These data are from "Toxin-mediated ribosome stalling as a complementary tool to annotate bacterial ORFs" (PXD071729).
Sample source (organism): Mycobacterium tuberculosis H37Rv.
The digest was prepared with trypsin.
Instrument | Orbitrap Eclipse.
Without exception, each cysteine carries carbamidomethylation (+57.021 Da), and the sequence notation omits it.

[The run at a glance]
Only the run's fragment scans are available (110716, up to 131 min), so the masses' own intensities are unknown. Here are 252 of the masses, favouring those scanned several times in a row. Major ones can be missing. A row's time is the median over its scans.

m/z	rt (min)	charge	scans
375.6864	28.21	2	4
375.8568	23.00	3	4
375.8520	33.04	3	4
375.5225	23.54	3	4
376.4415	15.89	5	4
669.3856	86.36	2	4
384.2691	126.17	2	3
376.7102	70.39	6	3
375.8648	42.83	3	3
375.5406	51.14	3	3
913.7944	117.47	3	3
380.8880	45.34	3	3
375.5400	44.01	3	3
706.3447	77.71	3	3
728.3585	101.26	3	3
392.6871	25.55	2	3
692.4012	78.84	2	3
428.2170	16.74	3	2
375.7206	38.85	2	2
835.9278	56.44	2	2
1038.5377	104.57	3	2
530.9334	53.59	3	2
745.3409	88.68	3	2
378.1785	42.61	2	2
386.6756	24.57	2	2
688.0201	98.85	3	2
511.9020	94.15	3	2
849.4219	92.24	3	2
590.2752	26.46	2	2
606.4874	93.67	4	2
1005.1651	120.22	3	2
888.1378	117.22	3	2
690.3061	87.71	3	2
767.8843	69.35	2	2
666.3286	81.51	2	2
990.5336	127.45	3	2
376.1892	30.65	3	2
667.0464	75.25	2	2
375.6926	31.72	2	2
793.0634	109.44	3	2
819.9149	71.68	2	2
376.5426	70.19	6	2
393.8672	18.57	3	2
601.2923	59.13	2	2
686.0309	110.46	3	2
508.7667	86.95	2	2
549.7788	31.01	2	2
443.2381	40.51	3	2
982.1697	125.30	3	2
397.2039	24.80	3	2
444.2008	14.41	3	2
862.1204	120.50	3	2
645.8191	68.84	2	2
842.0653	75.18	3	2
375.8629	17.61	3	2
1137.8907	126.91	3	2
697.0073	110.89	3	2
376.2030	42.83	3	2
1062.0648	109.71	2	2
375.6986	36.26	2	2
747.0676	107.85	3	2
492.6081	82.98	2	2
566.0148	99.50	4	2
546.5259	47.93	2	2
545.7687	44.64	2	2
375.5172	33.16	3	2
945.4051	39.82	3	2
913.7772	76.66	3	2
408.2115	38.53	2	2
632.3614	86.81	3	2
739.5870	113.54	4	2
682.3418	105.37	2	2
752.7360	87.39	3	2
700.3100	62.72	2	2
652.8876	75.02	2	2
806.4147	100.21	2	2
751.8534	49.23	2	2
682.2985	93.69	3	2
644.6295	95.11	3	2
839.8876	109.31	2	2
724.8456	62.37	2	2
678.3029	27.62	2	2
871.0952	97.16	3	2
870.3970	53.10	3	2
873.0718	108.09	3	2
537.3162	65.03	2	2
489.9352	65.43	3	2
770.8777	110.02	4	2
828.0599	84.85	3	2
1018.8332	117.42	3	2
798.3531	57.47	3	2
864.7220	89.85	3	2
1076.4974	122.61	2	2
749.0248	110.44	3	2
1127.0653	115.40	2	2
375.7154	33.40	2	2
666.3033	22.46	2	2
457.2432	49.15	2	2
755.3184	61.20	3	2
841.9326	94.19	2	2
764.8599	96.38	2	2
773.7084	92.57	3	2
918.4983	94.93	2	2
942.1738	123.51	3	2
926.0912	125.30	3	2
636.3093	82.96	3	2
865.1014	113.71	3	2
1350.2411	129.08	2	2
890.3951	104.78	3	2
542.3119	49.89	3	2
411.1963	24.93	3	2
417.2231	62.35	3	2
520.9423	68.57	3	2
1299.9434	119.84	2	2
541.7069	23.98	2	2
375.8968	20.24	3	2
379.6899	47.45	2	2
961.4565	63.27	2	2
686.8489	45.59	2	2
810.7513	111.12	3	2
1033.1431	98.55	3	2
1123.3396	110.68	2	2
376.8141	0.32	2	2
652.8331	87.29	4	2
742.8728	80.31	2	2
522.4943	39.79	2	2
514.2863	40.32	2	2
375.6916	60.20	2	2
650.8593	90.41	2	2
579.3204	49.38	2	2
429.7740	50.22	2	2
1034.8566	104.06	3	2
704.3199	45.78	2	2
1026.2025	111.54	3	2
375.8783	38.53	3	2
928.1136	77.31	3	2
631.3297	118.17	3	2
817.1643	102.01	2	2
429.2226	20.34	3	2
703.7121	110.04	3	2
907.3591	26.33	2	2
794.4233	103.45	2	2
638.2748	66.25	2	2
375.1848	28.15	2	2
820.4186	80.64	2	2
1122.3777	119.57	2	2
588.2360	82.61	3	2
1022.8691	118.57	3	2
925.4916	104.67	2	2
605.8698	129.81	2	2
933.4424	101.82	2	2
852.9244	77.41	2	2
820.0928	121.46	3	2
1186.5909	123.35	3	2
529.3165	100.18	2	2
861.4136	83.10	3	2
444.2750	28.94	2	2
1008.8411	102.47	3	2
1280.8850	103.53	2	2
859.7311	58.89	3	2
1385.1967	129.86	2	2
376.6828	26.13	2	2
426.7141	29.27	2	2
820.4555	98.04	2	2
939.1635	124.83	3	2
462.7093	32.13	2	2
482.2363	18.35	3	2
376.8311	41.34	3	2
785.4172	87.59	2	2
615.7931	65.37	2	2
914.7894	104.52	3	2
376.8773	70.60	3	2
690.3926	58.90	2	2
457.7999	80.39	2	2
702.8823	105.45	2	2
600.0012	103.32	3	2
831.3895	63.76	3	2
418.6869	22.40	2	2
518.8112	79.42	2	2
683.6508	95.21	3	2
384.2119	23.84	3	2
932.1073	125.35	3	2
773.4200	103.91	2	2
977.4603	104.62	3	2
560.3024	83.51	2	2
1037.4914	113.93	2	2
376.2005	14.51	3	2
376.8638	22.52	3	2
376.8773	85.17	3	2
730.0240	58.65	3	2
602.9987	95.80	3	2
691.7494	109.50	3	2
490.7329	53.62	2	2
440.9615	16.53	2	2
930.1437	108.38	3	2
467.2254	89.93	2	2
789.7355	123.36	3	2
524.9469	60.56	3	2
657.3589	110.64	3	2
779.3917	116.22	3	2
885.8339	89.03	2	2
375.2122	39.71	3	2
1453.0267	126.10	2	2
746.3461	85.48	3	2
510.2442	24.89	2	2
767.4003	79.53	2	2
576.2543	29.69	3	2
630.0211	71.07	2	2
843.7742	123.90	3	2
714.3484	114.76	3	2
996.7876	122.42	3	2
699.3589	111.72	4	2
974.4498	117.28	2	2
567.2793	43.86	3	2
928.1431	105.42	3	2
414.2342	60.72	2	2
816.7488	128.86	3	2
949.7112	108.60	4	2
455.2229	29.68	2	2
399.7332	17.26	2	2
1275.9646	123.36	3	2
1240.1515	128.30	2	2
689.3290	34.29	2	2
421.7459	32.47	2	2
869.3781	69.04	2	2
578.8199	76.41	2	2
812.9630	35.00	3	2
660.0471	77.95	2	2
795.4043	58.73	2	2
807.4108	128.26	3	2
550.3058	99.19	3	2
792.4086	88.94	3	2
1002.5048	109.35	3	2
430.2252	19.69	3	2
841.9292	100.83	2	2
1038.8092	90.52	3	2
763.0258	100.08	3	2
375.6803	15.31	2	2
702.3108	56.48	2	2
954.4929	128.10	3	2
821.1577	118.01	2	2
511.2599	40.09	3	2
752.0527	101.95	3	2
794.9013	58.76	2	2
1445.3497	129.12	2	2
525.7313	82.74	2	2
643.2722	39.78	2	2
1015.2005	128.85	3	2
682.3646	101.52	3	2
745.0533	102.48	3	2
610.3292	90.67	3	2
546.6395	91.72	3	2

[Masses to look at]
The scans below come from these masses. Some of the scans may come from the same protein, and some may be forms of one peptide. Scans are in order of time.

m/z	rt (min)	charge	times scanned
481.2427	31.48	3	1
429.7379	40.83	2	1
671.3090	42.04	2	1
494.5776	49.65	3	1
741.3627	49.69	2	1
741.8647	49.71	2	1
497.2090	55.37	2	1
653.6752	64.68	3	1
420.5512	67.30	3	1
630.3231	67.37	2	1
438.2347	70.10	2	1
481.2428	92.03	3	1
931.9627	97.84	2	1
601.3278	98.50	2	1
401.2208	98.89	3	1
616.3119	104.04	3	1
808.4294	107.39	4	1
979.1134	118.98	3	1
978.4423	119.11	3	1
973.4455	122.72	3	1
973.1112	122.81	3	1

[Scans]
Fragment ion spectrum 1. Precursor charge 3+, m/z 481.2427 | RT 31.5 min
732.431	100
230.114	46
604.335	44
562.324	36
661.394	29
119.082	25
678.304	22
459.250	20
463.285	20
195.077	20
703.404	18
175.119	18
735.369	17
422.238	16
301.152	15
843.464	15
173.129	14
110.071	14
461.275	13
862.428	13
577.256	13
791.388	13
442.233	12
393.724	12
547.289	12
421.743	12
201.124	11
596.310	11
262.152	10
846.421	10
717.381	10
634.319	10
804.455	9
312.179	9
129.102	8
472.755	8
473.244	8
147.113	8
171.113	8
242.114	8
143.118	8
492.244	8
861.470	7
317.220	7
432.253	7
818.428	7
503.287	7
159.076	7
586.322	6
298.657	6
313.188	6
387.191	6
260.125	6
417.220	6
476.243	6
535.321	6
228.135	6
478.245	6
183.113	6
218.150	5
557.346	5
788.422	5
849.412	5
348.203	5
Top hit: RLVTSCEHFHR, probability 90%
Protein: Uncharacterized protein Rv2411c (Rv2411c, P9WLA9)
Matched peaks: imm H 110.071 | y1 175.119 | y4^2 298.657 | y2 312.179 | y3 459.250 | b8^2 492.244 | b5 557.346 | y4 596.310 | b6 717.381 | a7 818.428 | b7 846.421
Apparently also in the isolation window: TGTVTADVAK/2 at m/z 481.76, with y1 147.113 | b2 159.076 | y2 218.150 | b3 260.125 | y3 317.220 | y5 503.287 | y6 604.335 | y7 703.404 | y8 804.455 | y9 861.470

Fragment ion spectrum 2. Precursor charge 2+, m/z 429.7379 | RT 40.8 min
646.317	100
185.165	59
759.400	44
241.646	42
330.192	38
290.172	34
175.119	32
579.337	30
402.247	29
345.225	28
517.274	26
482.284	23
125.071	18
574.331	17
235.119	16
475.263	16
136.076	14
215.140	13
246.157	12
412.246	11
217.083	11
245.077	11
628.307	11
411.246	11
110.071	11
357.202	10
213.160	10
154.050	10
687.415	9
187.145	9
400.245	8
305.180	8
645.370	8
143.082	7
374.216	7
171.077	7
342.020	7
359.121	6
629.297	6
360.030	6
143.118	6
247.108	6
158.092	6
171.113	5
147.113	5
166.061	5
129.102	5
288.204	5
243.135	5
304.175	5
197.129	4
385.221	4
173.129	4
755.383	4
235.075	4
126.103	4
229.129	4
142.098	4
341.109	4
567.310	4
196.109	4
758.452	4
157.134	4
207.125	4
Top hit: VLEDNLR, probability 99%
Protein: Uncharacterized protein Rv2411c (Rv2411c, P9WLA9)
Matched peaks: y1-17 158.092 | y1 175.119 | a2 185.165 | b2 213.160 | y2 288.204 | internal-EDN-18 341.109 | internal-EDN 359.121 | y3-17 385.221 | y3 402.247 | y4 517.274 | y5-18 628.307 | y5 646.317 | y6 759.400
Apparently also in the isolation window: VAIVTGAAR/2 at m/z 429.26, with b2 171.113 | y2 246.157 | y4 374.216 | y5 475.263 | y6 574.331 | y7 687.415 | y8 758.452

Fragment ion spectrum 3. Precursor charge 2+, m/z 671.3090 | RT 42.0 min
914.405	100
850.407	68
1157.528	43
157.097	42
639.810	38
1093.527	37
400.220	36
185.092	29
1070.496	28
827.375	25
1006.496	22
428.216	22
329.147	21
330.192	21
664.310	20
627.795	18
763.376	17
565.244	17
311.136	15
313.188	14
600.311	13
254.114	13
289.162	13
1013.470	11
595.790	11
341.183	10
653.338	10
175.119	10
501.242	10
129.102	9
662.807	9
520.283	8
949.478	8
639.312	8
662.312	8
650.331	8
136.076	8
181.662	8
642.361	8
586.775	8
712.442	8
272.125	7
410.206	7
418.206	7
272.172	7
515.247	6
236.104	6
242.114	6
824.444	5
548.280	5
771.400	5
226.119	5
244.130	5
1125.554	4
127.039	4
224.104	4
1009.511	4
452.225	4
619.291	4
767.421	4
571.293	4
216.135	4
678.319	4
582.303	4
Top hit: SPSGVSYVM[Oxidation]ENR, probability 99%
Protein: Uncharacterized protein Rv2411c (Rv2411c, P9WLA9)
Matched peaks: imm Y 136.076 | a2 157.097 | y1 175.119 | b2 185.092 | internal-PSG-18 224.104 | internal-PSG 242.114 | a3 244.130 | b3-18 254.114 | b3 272.125 | y2 289.162 | b4-18 311.136 | b4 329.147 | internal-PSGV 341.183 | a5 400.220 | b5-18 410.206 | y3 418.206 | b5 428.216 | y4-64 501.242 | b6 515.247 | y4 565.244 | y5-64 600.311 | y11^2 627.795 | p-64^2 639.312 | p-18^2 662.312 | y5 664.310 | y6-64 763.376 | y6 827.375 | y7-64 850.407 | y7 914.405 | y8-64 949.478 | y9-64 1006.496 | y8 1013.470 | y9 1070.496 | y10-64 1093.527 | y10 1157.528

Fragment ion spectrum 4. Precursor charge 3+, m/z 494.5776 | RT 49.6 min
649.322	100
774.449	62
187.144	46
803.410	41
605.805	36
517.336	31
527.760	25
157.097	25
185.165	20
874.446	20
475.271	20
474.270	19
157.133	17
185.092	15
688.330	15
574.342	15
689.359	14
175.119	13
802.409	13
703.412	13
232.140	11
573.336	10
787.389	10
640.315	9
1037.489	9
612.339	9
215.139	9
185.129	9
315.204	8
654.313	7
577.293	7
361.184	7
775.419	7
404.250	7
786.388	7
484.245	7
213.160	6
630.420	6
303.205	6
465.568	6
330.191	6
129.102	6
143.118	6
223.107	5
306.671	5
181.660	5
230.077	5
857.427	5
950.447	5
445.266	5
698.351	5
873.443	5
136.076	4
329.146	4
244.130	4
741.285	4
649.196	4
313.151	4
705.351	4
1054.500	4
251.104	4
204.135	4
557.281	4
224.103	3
Against scan 3, the neutral mass is about 140.11 Da heavier. The peaks in common include scan 3's b2, b4 and y1. Shifted by that mass: scan 3's y4 to 705.351 (y5 here), y7 to 1054.500 (y8 here).
Top hit: SPSGVSYVMENRR, probability 99%
Protein: Uncharacterized protein Rv2411c (Rv2411c, P9WLA9)
Matched peaks: imm Y 136.076 | a2 157.097 | y1 175.119 | b2 185.092 | a3 244.130 | b4 329.146 | y3 445.266 | y12^3 465.568 | y7^2 484.245 | y8^2 527.760 | y4-17 557.281 | y9^2 577.293 | y10^2 605.805 | y11-18^2 640.315 | y11^2 649.322 | b12^2 654.313 | y5-17 688.330 | y5 705.351 | y6-17 787.389 | y7-17 950.447 | y8-17 1037.489 | y8 1054.500
Apparently also in the isolation window: LANDVLEGR/2 at m/z 493.77, with b2 185.129 | y2 232.140 | y3 361.184 | y4 474.270 | y5 573.336 | y7 802.409 | y8 873.443

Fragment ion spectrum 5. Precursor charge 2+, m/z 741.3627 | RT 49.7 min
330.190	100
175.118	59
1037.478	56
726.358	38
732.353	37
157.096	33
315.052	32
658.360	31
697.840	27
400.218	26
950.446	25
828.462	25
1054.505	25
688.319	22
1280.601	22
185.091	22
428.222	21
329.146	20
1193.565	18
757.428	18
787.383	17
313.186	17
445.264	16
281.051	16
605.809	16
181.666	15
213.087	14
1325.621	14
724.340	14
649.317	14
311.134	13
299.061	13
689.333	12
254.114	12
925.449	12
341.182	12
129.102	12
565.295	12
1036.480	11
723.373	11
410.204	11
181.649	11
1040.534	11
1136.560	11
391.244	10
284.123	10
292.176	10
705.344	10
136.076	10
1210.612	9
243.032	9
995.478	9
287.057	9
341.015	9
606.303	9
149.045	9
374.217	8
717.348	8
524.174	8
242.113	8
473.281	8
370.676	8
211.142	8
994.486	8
Same neutral mass as scan 4, at another charge and at about the same time. The peaks in common include that scan's b2, b4, y1, y3, y5, y8, y10^2 and y11^2.
Top hit: SPSGVSYVMENRR, probability 99%
Protein: Uncharacterized protein Rv2411c (Rv2411c, P9WLA9)
Matched peaks: imm Y 136.076 | a2 157.096 | y1 175.118 | b2 185.091 | internal-PSG 242.113 | b3-18 254.114 | b4-18 311.134 | b4 329.146 | internal-PSGV 341.182 | a5 400.218 | b5-18 410.204 | b5 428.222 | y3 445.264 | y10^2 605.809 | y11^2 649.317 | y5-17 688.319 | y12-17^2 689.333 | y12^2 697.840 | y5 705.344 | p-18^2 732.353 | y6-17 787.383 | y7-17 950.446 | y8-18 1036.480 | b10 1037.478 | y8 1054.505 | y9-17 1136.560 | y10-17 1193.565 | y10 1210.612 | y11-17 1280.601

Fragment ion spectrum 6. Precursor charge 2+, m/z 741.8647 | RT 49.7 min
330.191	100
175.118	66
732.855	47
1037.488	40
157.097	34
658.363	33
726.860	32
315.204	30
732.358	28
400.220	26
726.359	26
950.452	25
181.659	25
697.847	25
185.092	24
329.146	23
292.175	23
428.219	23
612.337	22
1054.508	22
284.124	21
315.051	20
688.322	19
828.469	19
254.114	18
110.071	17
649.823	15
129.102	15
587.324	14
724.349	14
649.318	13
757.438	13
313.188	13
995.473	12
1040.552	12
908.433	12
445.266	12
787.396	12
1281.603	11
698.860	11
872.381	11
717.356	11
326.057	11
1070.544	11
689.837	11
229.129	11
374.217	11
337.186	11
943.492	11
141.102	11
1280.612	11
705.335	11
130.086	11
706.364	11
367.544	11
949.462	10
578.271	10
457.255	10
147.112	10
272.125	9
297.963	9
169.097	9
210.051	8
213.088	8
Top hit: SPSGVSYVMENRR isolated at M+1, probability 99%
Protein: Uncharacterized protein Rv2411c (Rv2411c, P9WLA9)
Matched peaks: a2 157.097 | y1 175.118 | b2 185.092 | b3-18 254.114 | b3 272.125 | b4 329.146 | a5 400.220 | b5 428.219 | y3 445.266 | y11^2 649.318 | y11^2 M+1 649.823 | y5-17 688.322 | y12^2 697.847 | y5 705.335 | p-18^2 732.358 | p-17^2 732.855 | y6-17 787.396 | b9 908.433 | y7-18 949.462 | y7-17 950.452 | y8-17 1037.488 | y8 1054.508 | y11-17 1280.612

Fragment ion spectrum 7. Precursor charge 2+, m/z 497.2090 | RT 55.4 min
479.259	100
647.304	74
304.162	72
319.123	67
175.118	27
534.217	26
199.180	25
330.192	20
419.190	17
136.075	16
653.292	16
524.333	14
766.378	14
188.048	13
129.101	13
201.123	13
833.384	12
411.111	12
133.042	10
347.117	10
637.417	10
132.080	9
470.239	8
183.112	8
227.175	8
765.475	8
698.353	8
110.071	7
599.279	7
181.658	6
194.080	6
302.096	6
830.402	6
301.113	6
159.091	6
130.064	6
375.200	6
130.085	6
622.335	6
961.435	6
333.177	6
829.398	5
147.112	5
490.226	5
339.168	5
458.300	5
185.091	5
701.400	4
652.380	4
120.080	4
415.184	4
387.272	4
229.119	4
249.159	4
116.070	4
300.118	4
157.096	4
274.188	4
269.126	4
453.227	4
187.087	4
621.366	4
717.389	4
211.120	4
Top hit: CWLDDER, probability 99%
Protein: Uncharacterized protein Rv2411c (Rv2411c, P9WLA9)
Matched peaks: a1 133.042 | imm W 159.091 | y1 175.118 | y2 304.162 | a2 319.123 | b2 347.117 | y3 419.190 | y4 534.217 | y5 647.304 | y6 833.384
Apparently also in the isolation window: EVQIHLVR/2 at m/z 497.30, with b2 229.119 | y2 274.188 | y3 387.272 | y4 524.333 | y5 637.417 | y6 765.475

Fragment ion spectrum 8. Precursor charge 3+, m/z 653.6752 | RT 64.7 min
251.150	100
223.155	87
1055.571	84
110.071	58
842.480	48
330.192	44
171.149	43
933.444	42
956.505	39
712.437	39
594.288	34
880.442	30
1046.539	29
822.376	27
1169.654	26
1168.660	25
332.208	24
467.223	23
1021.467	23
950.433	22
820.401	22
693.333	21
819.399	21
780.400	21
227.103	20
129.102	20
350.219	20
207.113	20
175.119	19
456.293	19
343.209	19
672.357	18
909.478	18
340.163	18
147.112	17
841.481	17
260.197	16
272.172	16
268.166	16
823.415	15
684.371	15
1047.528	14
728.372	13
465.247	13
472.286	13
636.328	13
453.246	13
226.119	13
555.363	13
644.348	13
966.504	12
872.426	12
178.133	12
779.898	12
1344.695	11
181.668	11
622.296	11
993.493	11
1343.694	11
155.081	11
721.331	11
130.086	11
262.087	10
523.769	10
Top hit: VVNSSQGGGSKDTWVLAPR isolated at M+1, probability 99%
Protein: Uncharacterized protein Rv2411c (Rv2411c, P9WLA9)
Matched peaks: a2 171.149 | y1 175.119 | y2 272.172 | y3 343.209 | y4 456.293 | y5 555.363 | y13^2 672.357 | b14-18^2 693.333 | y15^2 779.898 | y15^2 M+1 780.400 | y16^2 823.415 | y7 842.480 | y17^2 880.442 | y13 1343.694 | y13 M+1 1344.695

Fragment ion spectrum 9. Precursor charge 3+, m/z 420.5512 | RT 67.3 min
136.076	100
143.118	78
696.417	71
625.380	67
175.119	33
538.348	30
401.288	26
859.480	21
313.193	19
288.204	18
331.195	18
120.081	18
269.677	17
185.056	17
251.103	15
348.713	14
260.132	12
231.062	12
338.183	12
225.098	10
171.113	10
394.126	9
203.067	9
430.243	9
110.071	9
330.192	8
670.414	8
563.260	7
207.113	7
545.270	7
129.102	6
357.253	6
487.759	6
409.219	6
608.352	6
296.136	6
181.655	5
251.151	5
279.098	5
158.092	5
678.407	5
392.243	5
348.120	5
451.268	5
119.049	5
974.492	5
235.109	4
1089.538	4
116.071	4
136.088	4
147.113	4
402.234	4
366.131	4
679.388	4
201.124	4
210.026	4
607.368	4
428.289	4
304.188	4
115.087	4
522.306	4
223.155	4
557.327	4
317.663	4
Top hit: AVDDYASHLLR, probability 99%
Protein: Uncharacterized protein Rv2411c (Rv2411c, P9WLA9)
Matched peaks: imm H 110.071 | imm Y 136.076 | a2 143.118 | y1-17 158.092 | b2 171.113 | y1 175.119 | internal-DD-28 203.067 | internal-YA-28 207.113 | internal-HL-28 223.155 | internal-SH 225.098 | internal-DD 231.062 | internal-YA 235.109 | internal-DY-28 251.103 | internal-HL 251.151 | y4^2 269.677 | internal-DY 279.098 | y2 288.204 | internal-ASH 296.136 | y5-18^2 304.188 | y5^2 313.193 | internal-SHL 338.183 | y6^2 348.713 | internal-DDY 394.126 | y3 401.288 | internal-ASHL 409.219 | y7^2 430.243 | internal-SHLL 451.268 | y8^2 487.759 | y4 538.348 | y9^2 545.270 | y5-18 607.368 | y5-17 608.352 | y5 625.380 | y6-18 678.407 | y6-17 679.388 | y6 696.417 | y7 859.480 | y9 1089.538

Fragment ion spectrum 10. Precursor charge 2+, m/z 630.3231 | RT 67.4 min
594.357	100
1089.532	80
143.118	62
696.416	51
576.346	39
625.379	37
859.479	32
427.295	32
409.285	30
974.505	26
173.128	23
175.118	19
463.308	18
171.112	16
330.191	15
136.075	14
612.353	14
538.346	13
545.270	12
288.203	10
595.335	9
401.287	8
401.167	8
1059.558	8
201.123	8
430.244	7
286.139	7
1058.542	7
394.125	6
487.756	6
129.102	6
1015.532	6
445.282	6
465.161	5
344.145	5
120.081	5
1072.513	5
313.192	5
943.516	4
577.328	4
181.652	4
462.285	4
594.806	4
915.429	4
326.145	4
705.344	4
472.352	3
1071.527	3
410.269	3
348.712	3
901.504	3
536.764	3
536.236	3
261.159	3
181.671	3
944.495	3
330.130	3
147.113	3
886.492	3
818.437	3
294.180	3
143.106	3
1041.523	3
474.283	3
The same neutral mass as scan 9, at another charge and at about the same time. Recurring here: that scan's y5^2, y6, y6^2, y7, y7^2, y8^2, y9 and y9^2.
Top hit: AVDDYASHLLR, probability 99%
Protein: Uncharacterized protein Rv2411c (Rv2411c, P9WLA9)
Matched peaks: imm Y 136.075 | a2 143.118 | b2 171.112 | y1 175.118 | b3 286.139 | y2 288.203 | y5^2 313.192 | internal-VDD 330.130 | y6^2 348.712 | internal-DDY 394.125 | b4 401.167 | y3 401.287 | y7^2 430.244 | internal-DDYA 465.161 | y8^2 487.756 | y4 538.346 | y9^2 545.270 | y10^2 594.806 | y5 625.379 | y6 696.416 | y7 859.479 | y8 974.505 | y9-18 1071.527 | y9-17 1072.513 | y9 1089.532

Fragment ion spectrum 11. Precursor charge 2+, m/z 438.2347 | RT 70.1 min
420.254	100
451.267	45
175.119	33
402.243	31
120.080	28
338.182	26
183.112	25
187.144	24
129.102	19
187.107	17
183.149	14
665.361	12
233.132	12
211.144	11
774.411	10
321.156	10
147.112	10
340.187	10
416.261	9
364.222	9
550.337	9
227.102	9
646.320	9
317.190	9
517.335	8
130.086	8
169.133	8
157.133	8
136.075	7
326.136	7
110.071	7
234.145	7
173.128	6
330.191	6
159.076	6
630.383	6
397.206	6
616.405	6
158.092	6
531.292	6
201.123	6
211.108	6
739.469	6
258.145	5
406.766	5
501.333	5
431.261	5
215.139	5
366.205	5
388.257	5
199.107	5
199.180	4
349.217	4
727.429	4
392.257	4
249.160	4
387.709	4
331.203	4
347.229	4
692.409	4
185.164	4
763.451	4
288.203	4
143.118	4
Top hit: [Gln->pyro-Glu]-QVDVIYR, probability 99%
Protein: Uncharacterized protein Rv2411c (Rv2411c, P9WLA9)
Matched peaks: imm Y 136.075 | y1-17 158.092 | y1 175.119 | a2 183.112 | b2 211.108 | y2-17 321.156 | b3 326.136 | y2 338.182 | y3 451.267 | y4 550.337 | y5 665.361

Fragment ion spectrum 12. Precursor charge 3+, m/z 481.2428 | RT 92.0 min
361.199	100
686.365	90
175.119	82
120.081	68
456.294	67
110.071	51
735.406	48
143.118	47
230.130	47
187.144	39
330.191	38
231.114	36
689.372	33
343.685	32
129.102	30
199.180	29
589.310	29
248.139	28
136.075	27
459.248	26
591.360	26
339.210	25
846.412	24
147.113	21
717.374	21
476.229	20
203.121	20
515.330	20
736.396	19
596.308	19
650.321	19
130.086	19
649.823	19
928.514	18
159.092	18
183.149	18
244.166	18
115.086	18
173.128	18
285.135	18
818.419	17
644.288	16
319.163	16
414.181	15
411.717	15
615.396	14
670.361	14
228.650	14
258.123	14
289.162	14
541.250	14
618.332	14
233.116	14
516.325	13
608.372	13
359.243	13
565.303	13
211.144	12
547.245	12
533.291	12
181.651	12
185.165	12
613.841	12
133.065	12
Same precursor as scan 1, but 61 min later. Recurring here: scan 1's b6, b7, y1, y3 and y4.
Top hit: RLVTSCEHFHR, probability 90%
Protein: Uncharacterized protein Rv2411c (Rv2411c, P9WLA9)
Matched peaks: imm H 110.071 | imm F 120.081 | y1 175.119 | y3^2 230.130 | internal-EHF 414.181 | y3 459.248 | y4 596.308 | b6 717.374 | a7 818.419 | b7 846.412

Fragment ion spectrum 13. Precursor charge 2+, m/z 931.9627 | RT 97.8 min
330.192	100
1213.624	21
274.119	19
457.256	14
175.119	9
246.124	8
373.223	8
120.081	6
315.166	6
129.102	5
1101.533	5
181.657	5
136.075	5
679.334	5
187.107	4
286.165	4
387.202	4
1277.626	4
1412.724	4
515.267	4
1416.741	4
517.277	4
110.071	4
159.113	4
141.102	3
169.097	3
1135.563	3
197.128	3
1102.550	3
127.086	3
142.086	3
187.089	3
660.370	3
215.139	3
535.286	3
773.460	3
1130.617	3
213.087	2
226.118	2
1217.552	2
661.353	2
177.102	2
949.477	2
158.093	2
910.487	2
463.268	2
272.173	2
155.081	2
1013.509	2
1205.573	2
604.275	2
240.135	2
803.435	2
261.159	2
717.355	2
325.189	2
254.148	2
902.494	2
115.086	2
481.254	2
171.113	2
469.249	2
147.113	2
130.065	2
Top hit: SWIAQPM[Oxidation]MELSTVPTR, probability 70%; else SWIAQPMM[Oxidation]ELSTVPTR, probability 30%
Same sequence; the site is what is uncertain.
Protein: Uncharacterized protein Rv2411c (Rv2411c, P9WLA9)
Matched peaks (best match): y1-17 158.093 | y1 175.119 | a2 246.124 | b2 274.119 | y3 373.223 | b3 387.202 | y9^2 517.277 | y6 660.370 | y7 773.460 | y8 902.494 | y11-64 1213.624 | y11 1277.626 | y13-64 1412.724

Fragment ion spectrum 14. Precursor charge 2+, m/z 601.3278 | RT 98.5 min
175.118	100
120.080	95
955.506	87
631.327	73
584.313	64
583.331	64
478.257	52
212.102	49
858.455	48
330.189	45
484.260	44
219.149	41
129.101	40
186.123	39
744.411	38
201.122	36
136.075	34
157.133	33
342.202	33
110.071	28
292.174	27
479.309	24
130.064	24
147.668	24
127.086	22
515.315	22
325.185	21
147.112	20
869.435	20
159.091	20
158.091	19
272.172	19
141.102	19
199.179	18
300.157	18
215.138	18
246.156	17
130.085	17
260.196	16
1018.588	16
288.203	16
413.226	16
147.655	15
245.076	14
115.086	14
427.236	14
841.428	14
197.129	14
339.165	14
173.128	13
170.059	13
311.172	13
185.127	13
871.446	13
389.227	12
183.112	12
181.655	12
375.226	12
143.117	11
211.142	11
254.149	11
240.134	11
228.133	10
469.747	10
Top hit: VFPNLFATHR, probability 99%
Protein: Uncharacterized protein Rv2411c (Rv2411c, P9WLA9)
Matched peaks: imm H 110.071 | imm F 120.080 | y1-17 158.091 | y1 175.118 | a2 219.149 | internal-PNL 325.185 | y3 413.226 | y8-17^2 469.747 | y8^2 478.257 | y4 484.260 | y5 631.327 | y6 744.411 | y7-17 841.428 | y7 858.455 | y8 955.506

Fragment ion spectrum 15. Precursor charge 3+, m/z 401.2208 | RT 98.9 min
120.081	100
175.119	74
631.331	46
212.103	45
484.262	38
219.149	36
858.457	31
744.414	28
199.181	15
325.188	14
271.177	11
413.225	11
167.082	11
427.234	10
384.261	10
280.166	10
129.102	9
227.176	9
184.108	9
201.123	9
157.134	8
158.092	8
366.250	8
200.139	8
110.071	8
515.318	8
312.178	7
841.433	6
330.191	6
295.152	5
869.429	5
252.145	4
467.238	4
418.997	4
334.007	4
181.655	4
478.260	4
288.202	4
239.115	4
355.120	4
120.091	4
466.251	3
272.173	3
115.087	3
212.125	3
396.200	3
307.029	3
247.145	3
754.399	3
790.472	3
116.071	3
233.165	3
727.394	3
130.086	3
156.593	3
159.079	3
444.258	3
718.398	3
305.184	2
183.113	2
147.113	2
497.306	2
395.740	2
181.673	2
Same neutral mass as scan 14, in a different charge state and at about the same time. The peaks in common include scan 14's y1, y3, y4, y5, y6, y7 and y8^2.
Top hit: VFPNLFATHR, probability 99%
Protein: Uncharacterized protein Rv2411c (Rv2411c, P9WLA9)
Matched peaks: imm H 110.071 | imm F 120.081 | y2^2 156.593 | y1-17 158.092 | y1 175.119 | internal-PN-28 184.108 | internal-PN 212.103 | a2 219.149 | internal-TH 239.115 | b2 247.145 | y2-17 295.152 | y2 312.178 | internal-PNL 325.188 | y3-17 396.200 | y3 413.225 | y4-18 466.251 | y4-17 467.238 | y8^2 478.260 | y4 484.262 | y5 631.331 | b6 718.398 | y6-17 727.394 | y6 744.414 | y7-17 841.433 | y7 858.457

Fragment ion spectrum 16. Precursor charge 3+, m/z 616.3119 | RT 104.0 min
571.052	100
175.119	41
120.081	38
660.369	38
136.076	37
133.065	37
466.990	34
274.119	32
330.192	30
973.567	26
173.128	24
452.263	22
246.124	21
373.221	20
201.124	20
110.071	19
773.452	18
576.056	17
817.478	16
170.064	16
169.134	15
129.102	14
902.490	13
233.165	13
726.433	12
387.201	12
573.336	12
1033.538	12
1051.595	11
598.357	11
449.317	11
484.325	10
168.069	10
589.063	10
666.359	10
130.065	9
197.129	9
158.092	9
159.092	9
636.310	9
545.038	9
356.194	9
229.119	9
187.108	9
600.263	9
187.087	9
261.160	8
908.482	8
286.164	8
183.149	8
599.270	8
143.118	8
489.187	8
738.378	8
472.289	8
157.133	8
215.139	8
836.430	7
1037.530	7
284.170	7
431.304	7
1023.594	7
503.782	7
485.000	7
Top hit: SWIAQPMMELSTVPTR, probability 99%
Protein: Uncharacterized protein Rv2411c (Rv2411c, P9WLA9)
Matched peaks: y1-17 158.092 | imm W 159.092 | y1 175.119 | a2 246.124 | b2 274.119 | y3-17 356.194 | y3 373.221 | b3 387.201 | y4 472.289 | internal-PMME 489.187 | y5 573.336 | y6 660.369 | y7 773.452 | y8 902.490 | y9 1033.538

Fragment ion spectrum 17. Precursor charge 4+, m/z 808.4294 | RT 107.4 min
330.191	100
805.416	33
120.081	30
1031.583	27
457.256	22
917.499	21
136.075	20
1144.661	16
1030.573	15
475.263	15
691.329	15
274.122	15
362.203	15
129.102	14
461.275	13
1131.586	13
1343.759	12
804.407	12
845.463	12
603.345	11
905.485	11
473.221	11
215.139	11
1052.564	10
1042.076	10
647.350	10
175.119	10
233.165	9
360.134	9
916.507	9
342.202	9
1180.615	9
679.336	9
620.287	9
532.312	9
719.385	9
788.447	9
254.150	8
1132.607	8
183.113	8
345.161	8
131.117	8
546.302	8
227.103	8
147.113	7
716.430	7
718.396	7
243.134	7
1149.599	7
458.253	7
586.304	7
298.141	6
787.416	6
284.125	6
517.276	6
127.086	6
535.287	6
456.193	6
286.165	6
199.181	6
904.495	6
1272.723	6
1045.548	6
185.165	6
Top hit: ELVLKPVEGSGGYGIVFGPEASQAELAAVSQK, probability 90%
Protein: Uncharacterized protein Rv2411c (Rv2411c, P9WLA9)
Matched peaks: imm F 120.081 | y1-18 129.102 | imm Y 136.075 | y1 147.113 | a2 215.139 | b2 243.134 | internal-GPE 284.125 | internal-PEA 298.141 | b3 342.202 | y3 362.203 | y4 461.275 | y5 532.312 | b11-18^2 546.302 | y6 603.345 | y7 716.430 | y8 845.463 | y9 916.507 | y11 1131.586 | b12-17 1149.599

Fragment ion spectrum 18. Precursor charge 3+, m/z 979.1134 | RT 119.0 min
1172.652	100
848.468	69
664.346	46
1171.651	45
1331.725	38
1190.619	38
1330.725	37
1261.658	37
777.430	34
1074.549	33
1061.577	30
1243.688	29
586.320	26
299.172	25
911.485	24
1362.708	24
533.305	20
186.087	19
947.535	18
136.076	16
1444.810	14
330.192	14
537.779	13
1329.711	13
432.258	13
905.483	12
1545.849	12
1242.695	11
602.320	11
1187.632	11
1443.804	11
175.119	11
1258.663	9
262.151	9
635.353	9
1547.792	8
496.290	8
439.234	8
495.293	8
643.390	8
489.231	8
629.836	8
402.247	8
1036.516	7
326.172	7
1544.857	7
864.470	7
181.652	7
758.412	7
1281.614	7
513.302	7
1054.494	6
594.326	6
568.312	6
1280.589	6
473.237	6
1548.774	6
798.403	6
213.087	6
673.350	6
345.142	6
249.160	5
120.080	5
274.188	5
Top hit: IFGGYNTSDVYAM[Oxidation]AFDEMFDAQGIVR isolated at M+2, probability 85%
Protein: Uncharacterized protein Rv2411c (Rv2411c, P9WLA9)
Matched peaks: imm F 120.080 | imm Y 136.076 | y1 175.119 | y2 274.188 | y6 643.390 | y7 758.412 | y8 905.483 | y9 1036.516 | b10 1054.494 | y11 1280.589

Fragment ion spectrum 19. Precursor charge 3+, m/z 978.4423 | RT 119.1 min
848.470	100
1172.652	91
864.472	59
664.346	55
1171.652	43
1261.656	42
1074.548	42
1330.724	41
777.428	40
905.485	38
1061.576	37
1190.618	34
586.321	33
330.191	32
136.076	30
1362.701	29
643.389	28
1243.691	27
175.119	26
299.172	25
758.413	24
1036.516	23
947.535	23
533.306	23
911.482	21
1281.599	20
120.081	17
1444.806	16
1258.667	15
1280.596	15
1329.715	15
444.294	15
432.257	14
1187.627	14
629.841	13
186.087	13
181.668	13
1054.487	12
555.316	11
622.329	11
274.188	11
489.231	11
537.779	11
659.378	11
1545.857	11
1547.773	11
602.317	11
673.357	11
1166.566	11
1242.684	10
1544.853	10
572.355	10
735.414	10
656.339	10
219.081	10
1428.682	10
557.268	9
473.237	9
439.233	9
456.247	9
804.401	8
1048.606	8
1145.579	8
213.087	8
Top hit: IFGGYNTSDVYAM[Oxidation]AFDEMFDAQGIVR, probability 90%
Protein: Uncharacterized protein Rv2411c (Rv2411c, P9WLA9)
Matched peaks: imm F 120.081 | imm Y 136.076 | y1 175.119 | y2 274.188 | y4 444.294 | y5 572.355 | y6 643.389 | y7 758.413 | y8 905.485 | y9 1036.516 | b10 1054.487 | y11 1280.596 | y11 M+1 1281.599
Apparently also in the isolation window: ANLLTLSAPEMTVLVGGLR/2 at m/z 978.06, with b2 186.087 | b3 299.172 | y11 1171.652 | y12 1242.684 | y13 1329.715

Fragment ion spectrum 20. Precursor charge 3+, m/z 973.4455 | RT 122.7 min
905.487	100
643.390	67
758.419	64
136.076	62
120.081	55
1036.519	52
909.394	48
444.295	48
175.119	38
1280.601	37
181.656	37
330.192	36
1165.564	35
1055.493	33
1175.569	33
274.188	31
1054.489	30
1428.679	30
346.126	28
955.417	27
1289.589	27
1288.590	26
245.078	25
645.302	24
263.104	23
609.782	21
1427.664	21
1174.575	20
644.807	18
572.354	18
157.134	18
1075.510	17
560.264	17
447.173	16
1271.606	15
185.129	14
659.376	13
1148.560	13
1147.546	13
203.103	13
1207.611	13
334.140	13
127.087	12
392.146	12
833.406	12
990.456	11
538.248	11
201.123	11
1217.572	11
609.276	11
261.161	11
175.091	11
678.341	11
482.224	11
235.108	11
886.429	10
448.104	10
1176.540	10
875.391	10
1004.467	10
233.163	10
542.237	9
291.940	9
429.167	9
Top hit: IFGGYNTSDVYAMAFDEMFDAQGIVR isolated at M+1, probability 99%
Protein: Uncharacterized protein Rv2411c (Rv2411c, P9WLA9)
Matched peaks: imm F 120.081 | imm Y 136.076 | y1 175.119 | a2 233.163 | internal-YA 235.108 | internal-DE 245.078 | b2 261.161 | internal-FD 263.104 | y2 274.188 | internal-AFD 334.140 | internal-FDE 392.146 | y4 444.295 | y5 572.354 | y6 643.390 | y7 758.419 | y8 905.487 | b9 955.417 | y9 1036.519 | b10 1054.489 | b10 M+1 1055.493 | y10 1165.564 | y11 1280.601 | b12 1288.590 | b12 M+1 1289.589 | y12 1427.664 | y12 M+1 1428.679

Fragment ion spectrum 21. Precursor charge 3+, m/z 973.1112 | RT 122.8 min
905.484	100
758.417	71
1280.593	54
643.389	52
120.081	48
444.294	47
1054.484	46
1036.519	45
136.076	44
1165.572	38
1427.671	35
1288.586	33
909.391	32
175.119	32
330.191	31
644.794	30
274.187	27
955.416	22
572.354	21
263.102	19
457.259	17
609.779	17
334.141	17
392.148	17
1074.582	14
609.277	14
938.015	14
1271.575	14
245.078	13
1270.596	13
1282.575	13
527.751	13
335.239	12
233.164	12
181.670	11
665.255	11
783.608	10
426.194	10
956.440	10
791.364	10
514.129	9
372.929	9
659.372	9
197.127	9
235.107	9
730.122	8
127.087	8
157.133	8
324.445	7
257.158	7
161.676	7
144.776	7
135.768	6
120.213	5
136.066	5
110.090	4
Against scan 19, the neutral mass is about 15.99 Da lighter. Shared peaks include that scan's y2, y4, y5, y6, y7, y8, y9 and y11.
Top hit: IFGGYNTSDVYAMAFDEMFDAQGIVR, probability 99%
Protein: Uncharacterized protein Rv2411c (Rv2411c, P9WLA9)
Matched peaks: imm F 120.081 | imm Y 136.076 | y1 175.119 | a2 233.164 | internal-YA 235.107 | internal-DE 245.078 | y2-17 257.158 | internal-FD 263.102 | y2 274.187 | internal-AFD 334.141 | internal-FDE 392.148 | y4 444.294 | y5 572.354 | y6 643.389 | y7 758.417 | y8 905.484 | b9 955.416 | y9 1036.519 | b10 1054.484 | y10 1165.572 | y11 1280.593 | b12 1288.586 | y12 1427.671

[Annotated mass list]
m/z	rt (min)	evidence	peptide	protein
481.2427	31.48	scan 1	RLVTSCEHFHR	Rv2411c
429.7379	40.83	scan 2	VLEDNLR	Rv2411c
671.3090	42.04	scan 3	SPSGVSYVM[Oxidation]ENR	Rv2411c
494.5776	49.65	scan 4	SPSGVSYVMENRR	Rv2411c
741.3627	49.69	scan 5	SPSGVSYVMENRR	Rv2411c
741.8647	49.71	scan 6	SPSGVSYVMENRR isolated at M+1	Rv2411c
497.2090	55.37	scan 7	CWLDDER	Rv2411c
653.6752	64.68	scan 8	VVNSSQGGGSKDTWVLAPR isolated at M+1	Rv2411c
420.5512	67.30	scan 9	AVDDYASHLLR	Rv2411c
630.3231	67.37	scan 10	AVDDYASHLLR	Rv2411c
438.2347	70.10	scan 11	[Gln->pyro-Glu]-QVDVIYR	Rv2411c
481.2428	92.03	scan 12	RLVTSCEHFHR	Rv2411c
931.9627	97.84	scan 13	SWIAQPM[Oxidation]MELSTVPTR (site uncertain)	Rv2411c
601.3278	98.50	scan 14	VFPNLFATHR	Rv2411c
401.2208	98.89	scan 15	VFPNLFATHR	Rv2411c
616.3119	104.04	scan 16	SWIAQPMMELSTVPTR	Rv2411c
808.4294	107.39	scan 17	ELVLKPVEGSGGYGIVFGPEASQAELAAVSQK	Rv2411c
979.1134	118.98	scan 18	IFGGYNTSDVYAM[Oxidation]AFDEMFDAQGIVR isolated at M+2	Rv2411c
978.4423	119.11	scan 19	IFGGYNTSDVYAM[Oxidation]AFDEMFDAQGIVR	Rv2411c
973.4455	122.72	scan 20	IFGGYNTSDVYAMAFDEMFDAQGIVR isolated at M+1	Rv2411c
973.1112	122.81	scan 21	IFGGYNTSDVYAMAFDEMFDAQGIVR	Rv2411c

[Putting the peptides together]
- Scans 1, 2, 3, 4, 5, 6, 7, 8, 9, 10, 11, 12, 13, 14, 15, 16, 17, 18, 19, 20 and 21: 12 peptides of Uncharacterized protein Rv2411c (Rv2411c, P9WLA9). These scans cover residues 24-49, 144-154, 184-203, 208-217, 220-230, 294-300, 374-380, 389-420, 427-442 and 483-501 of its 551 residues.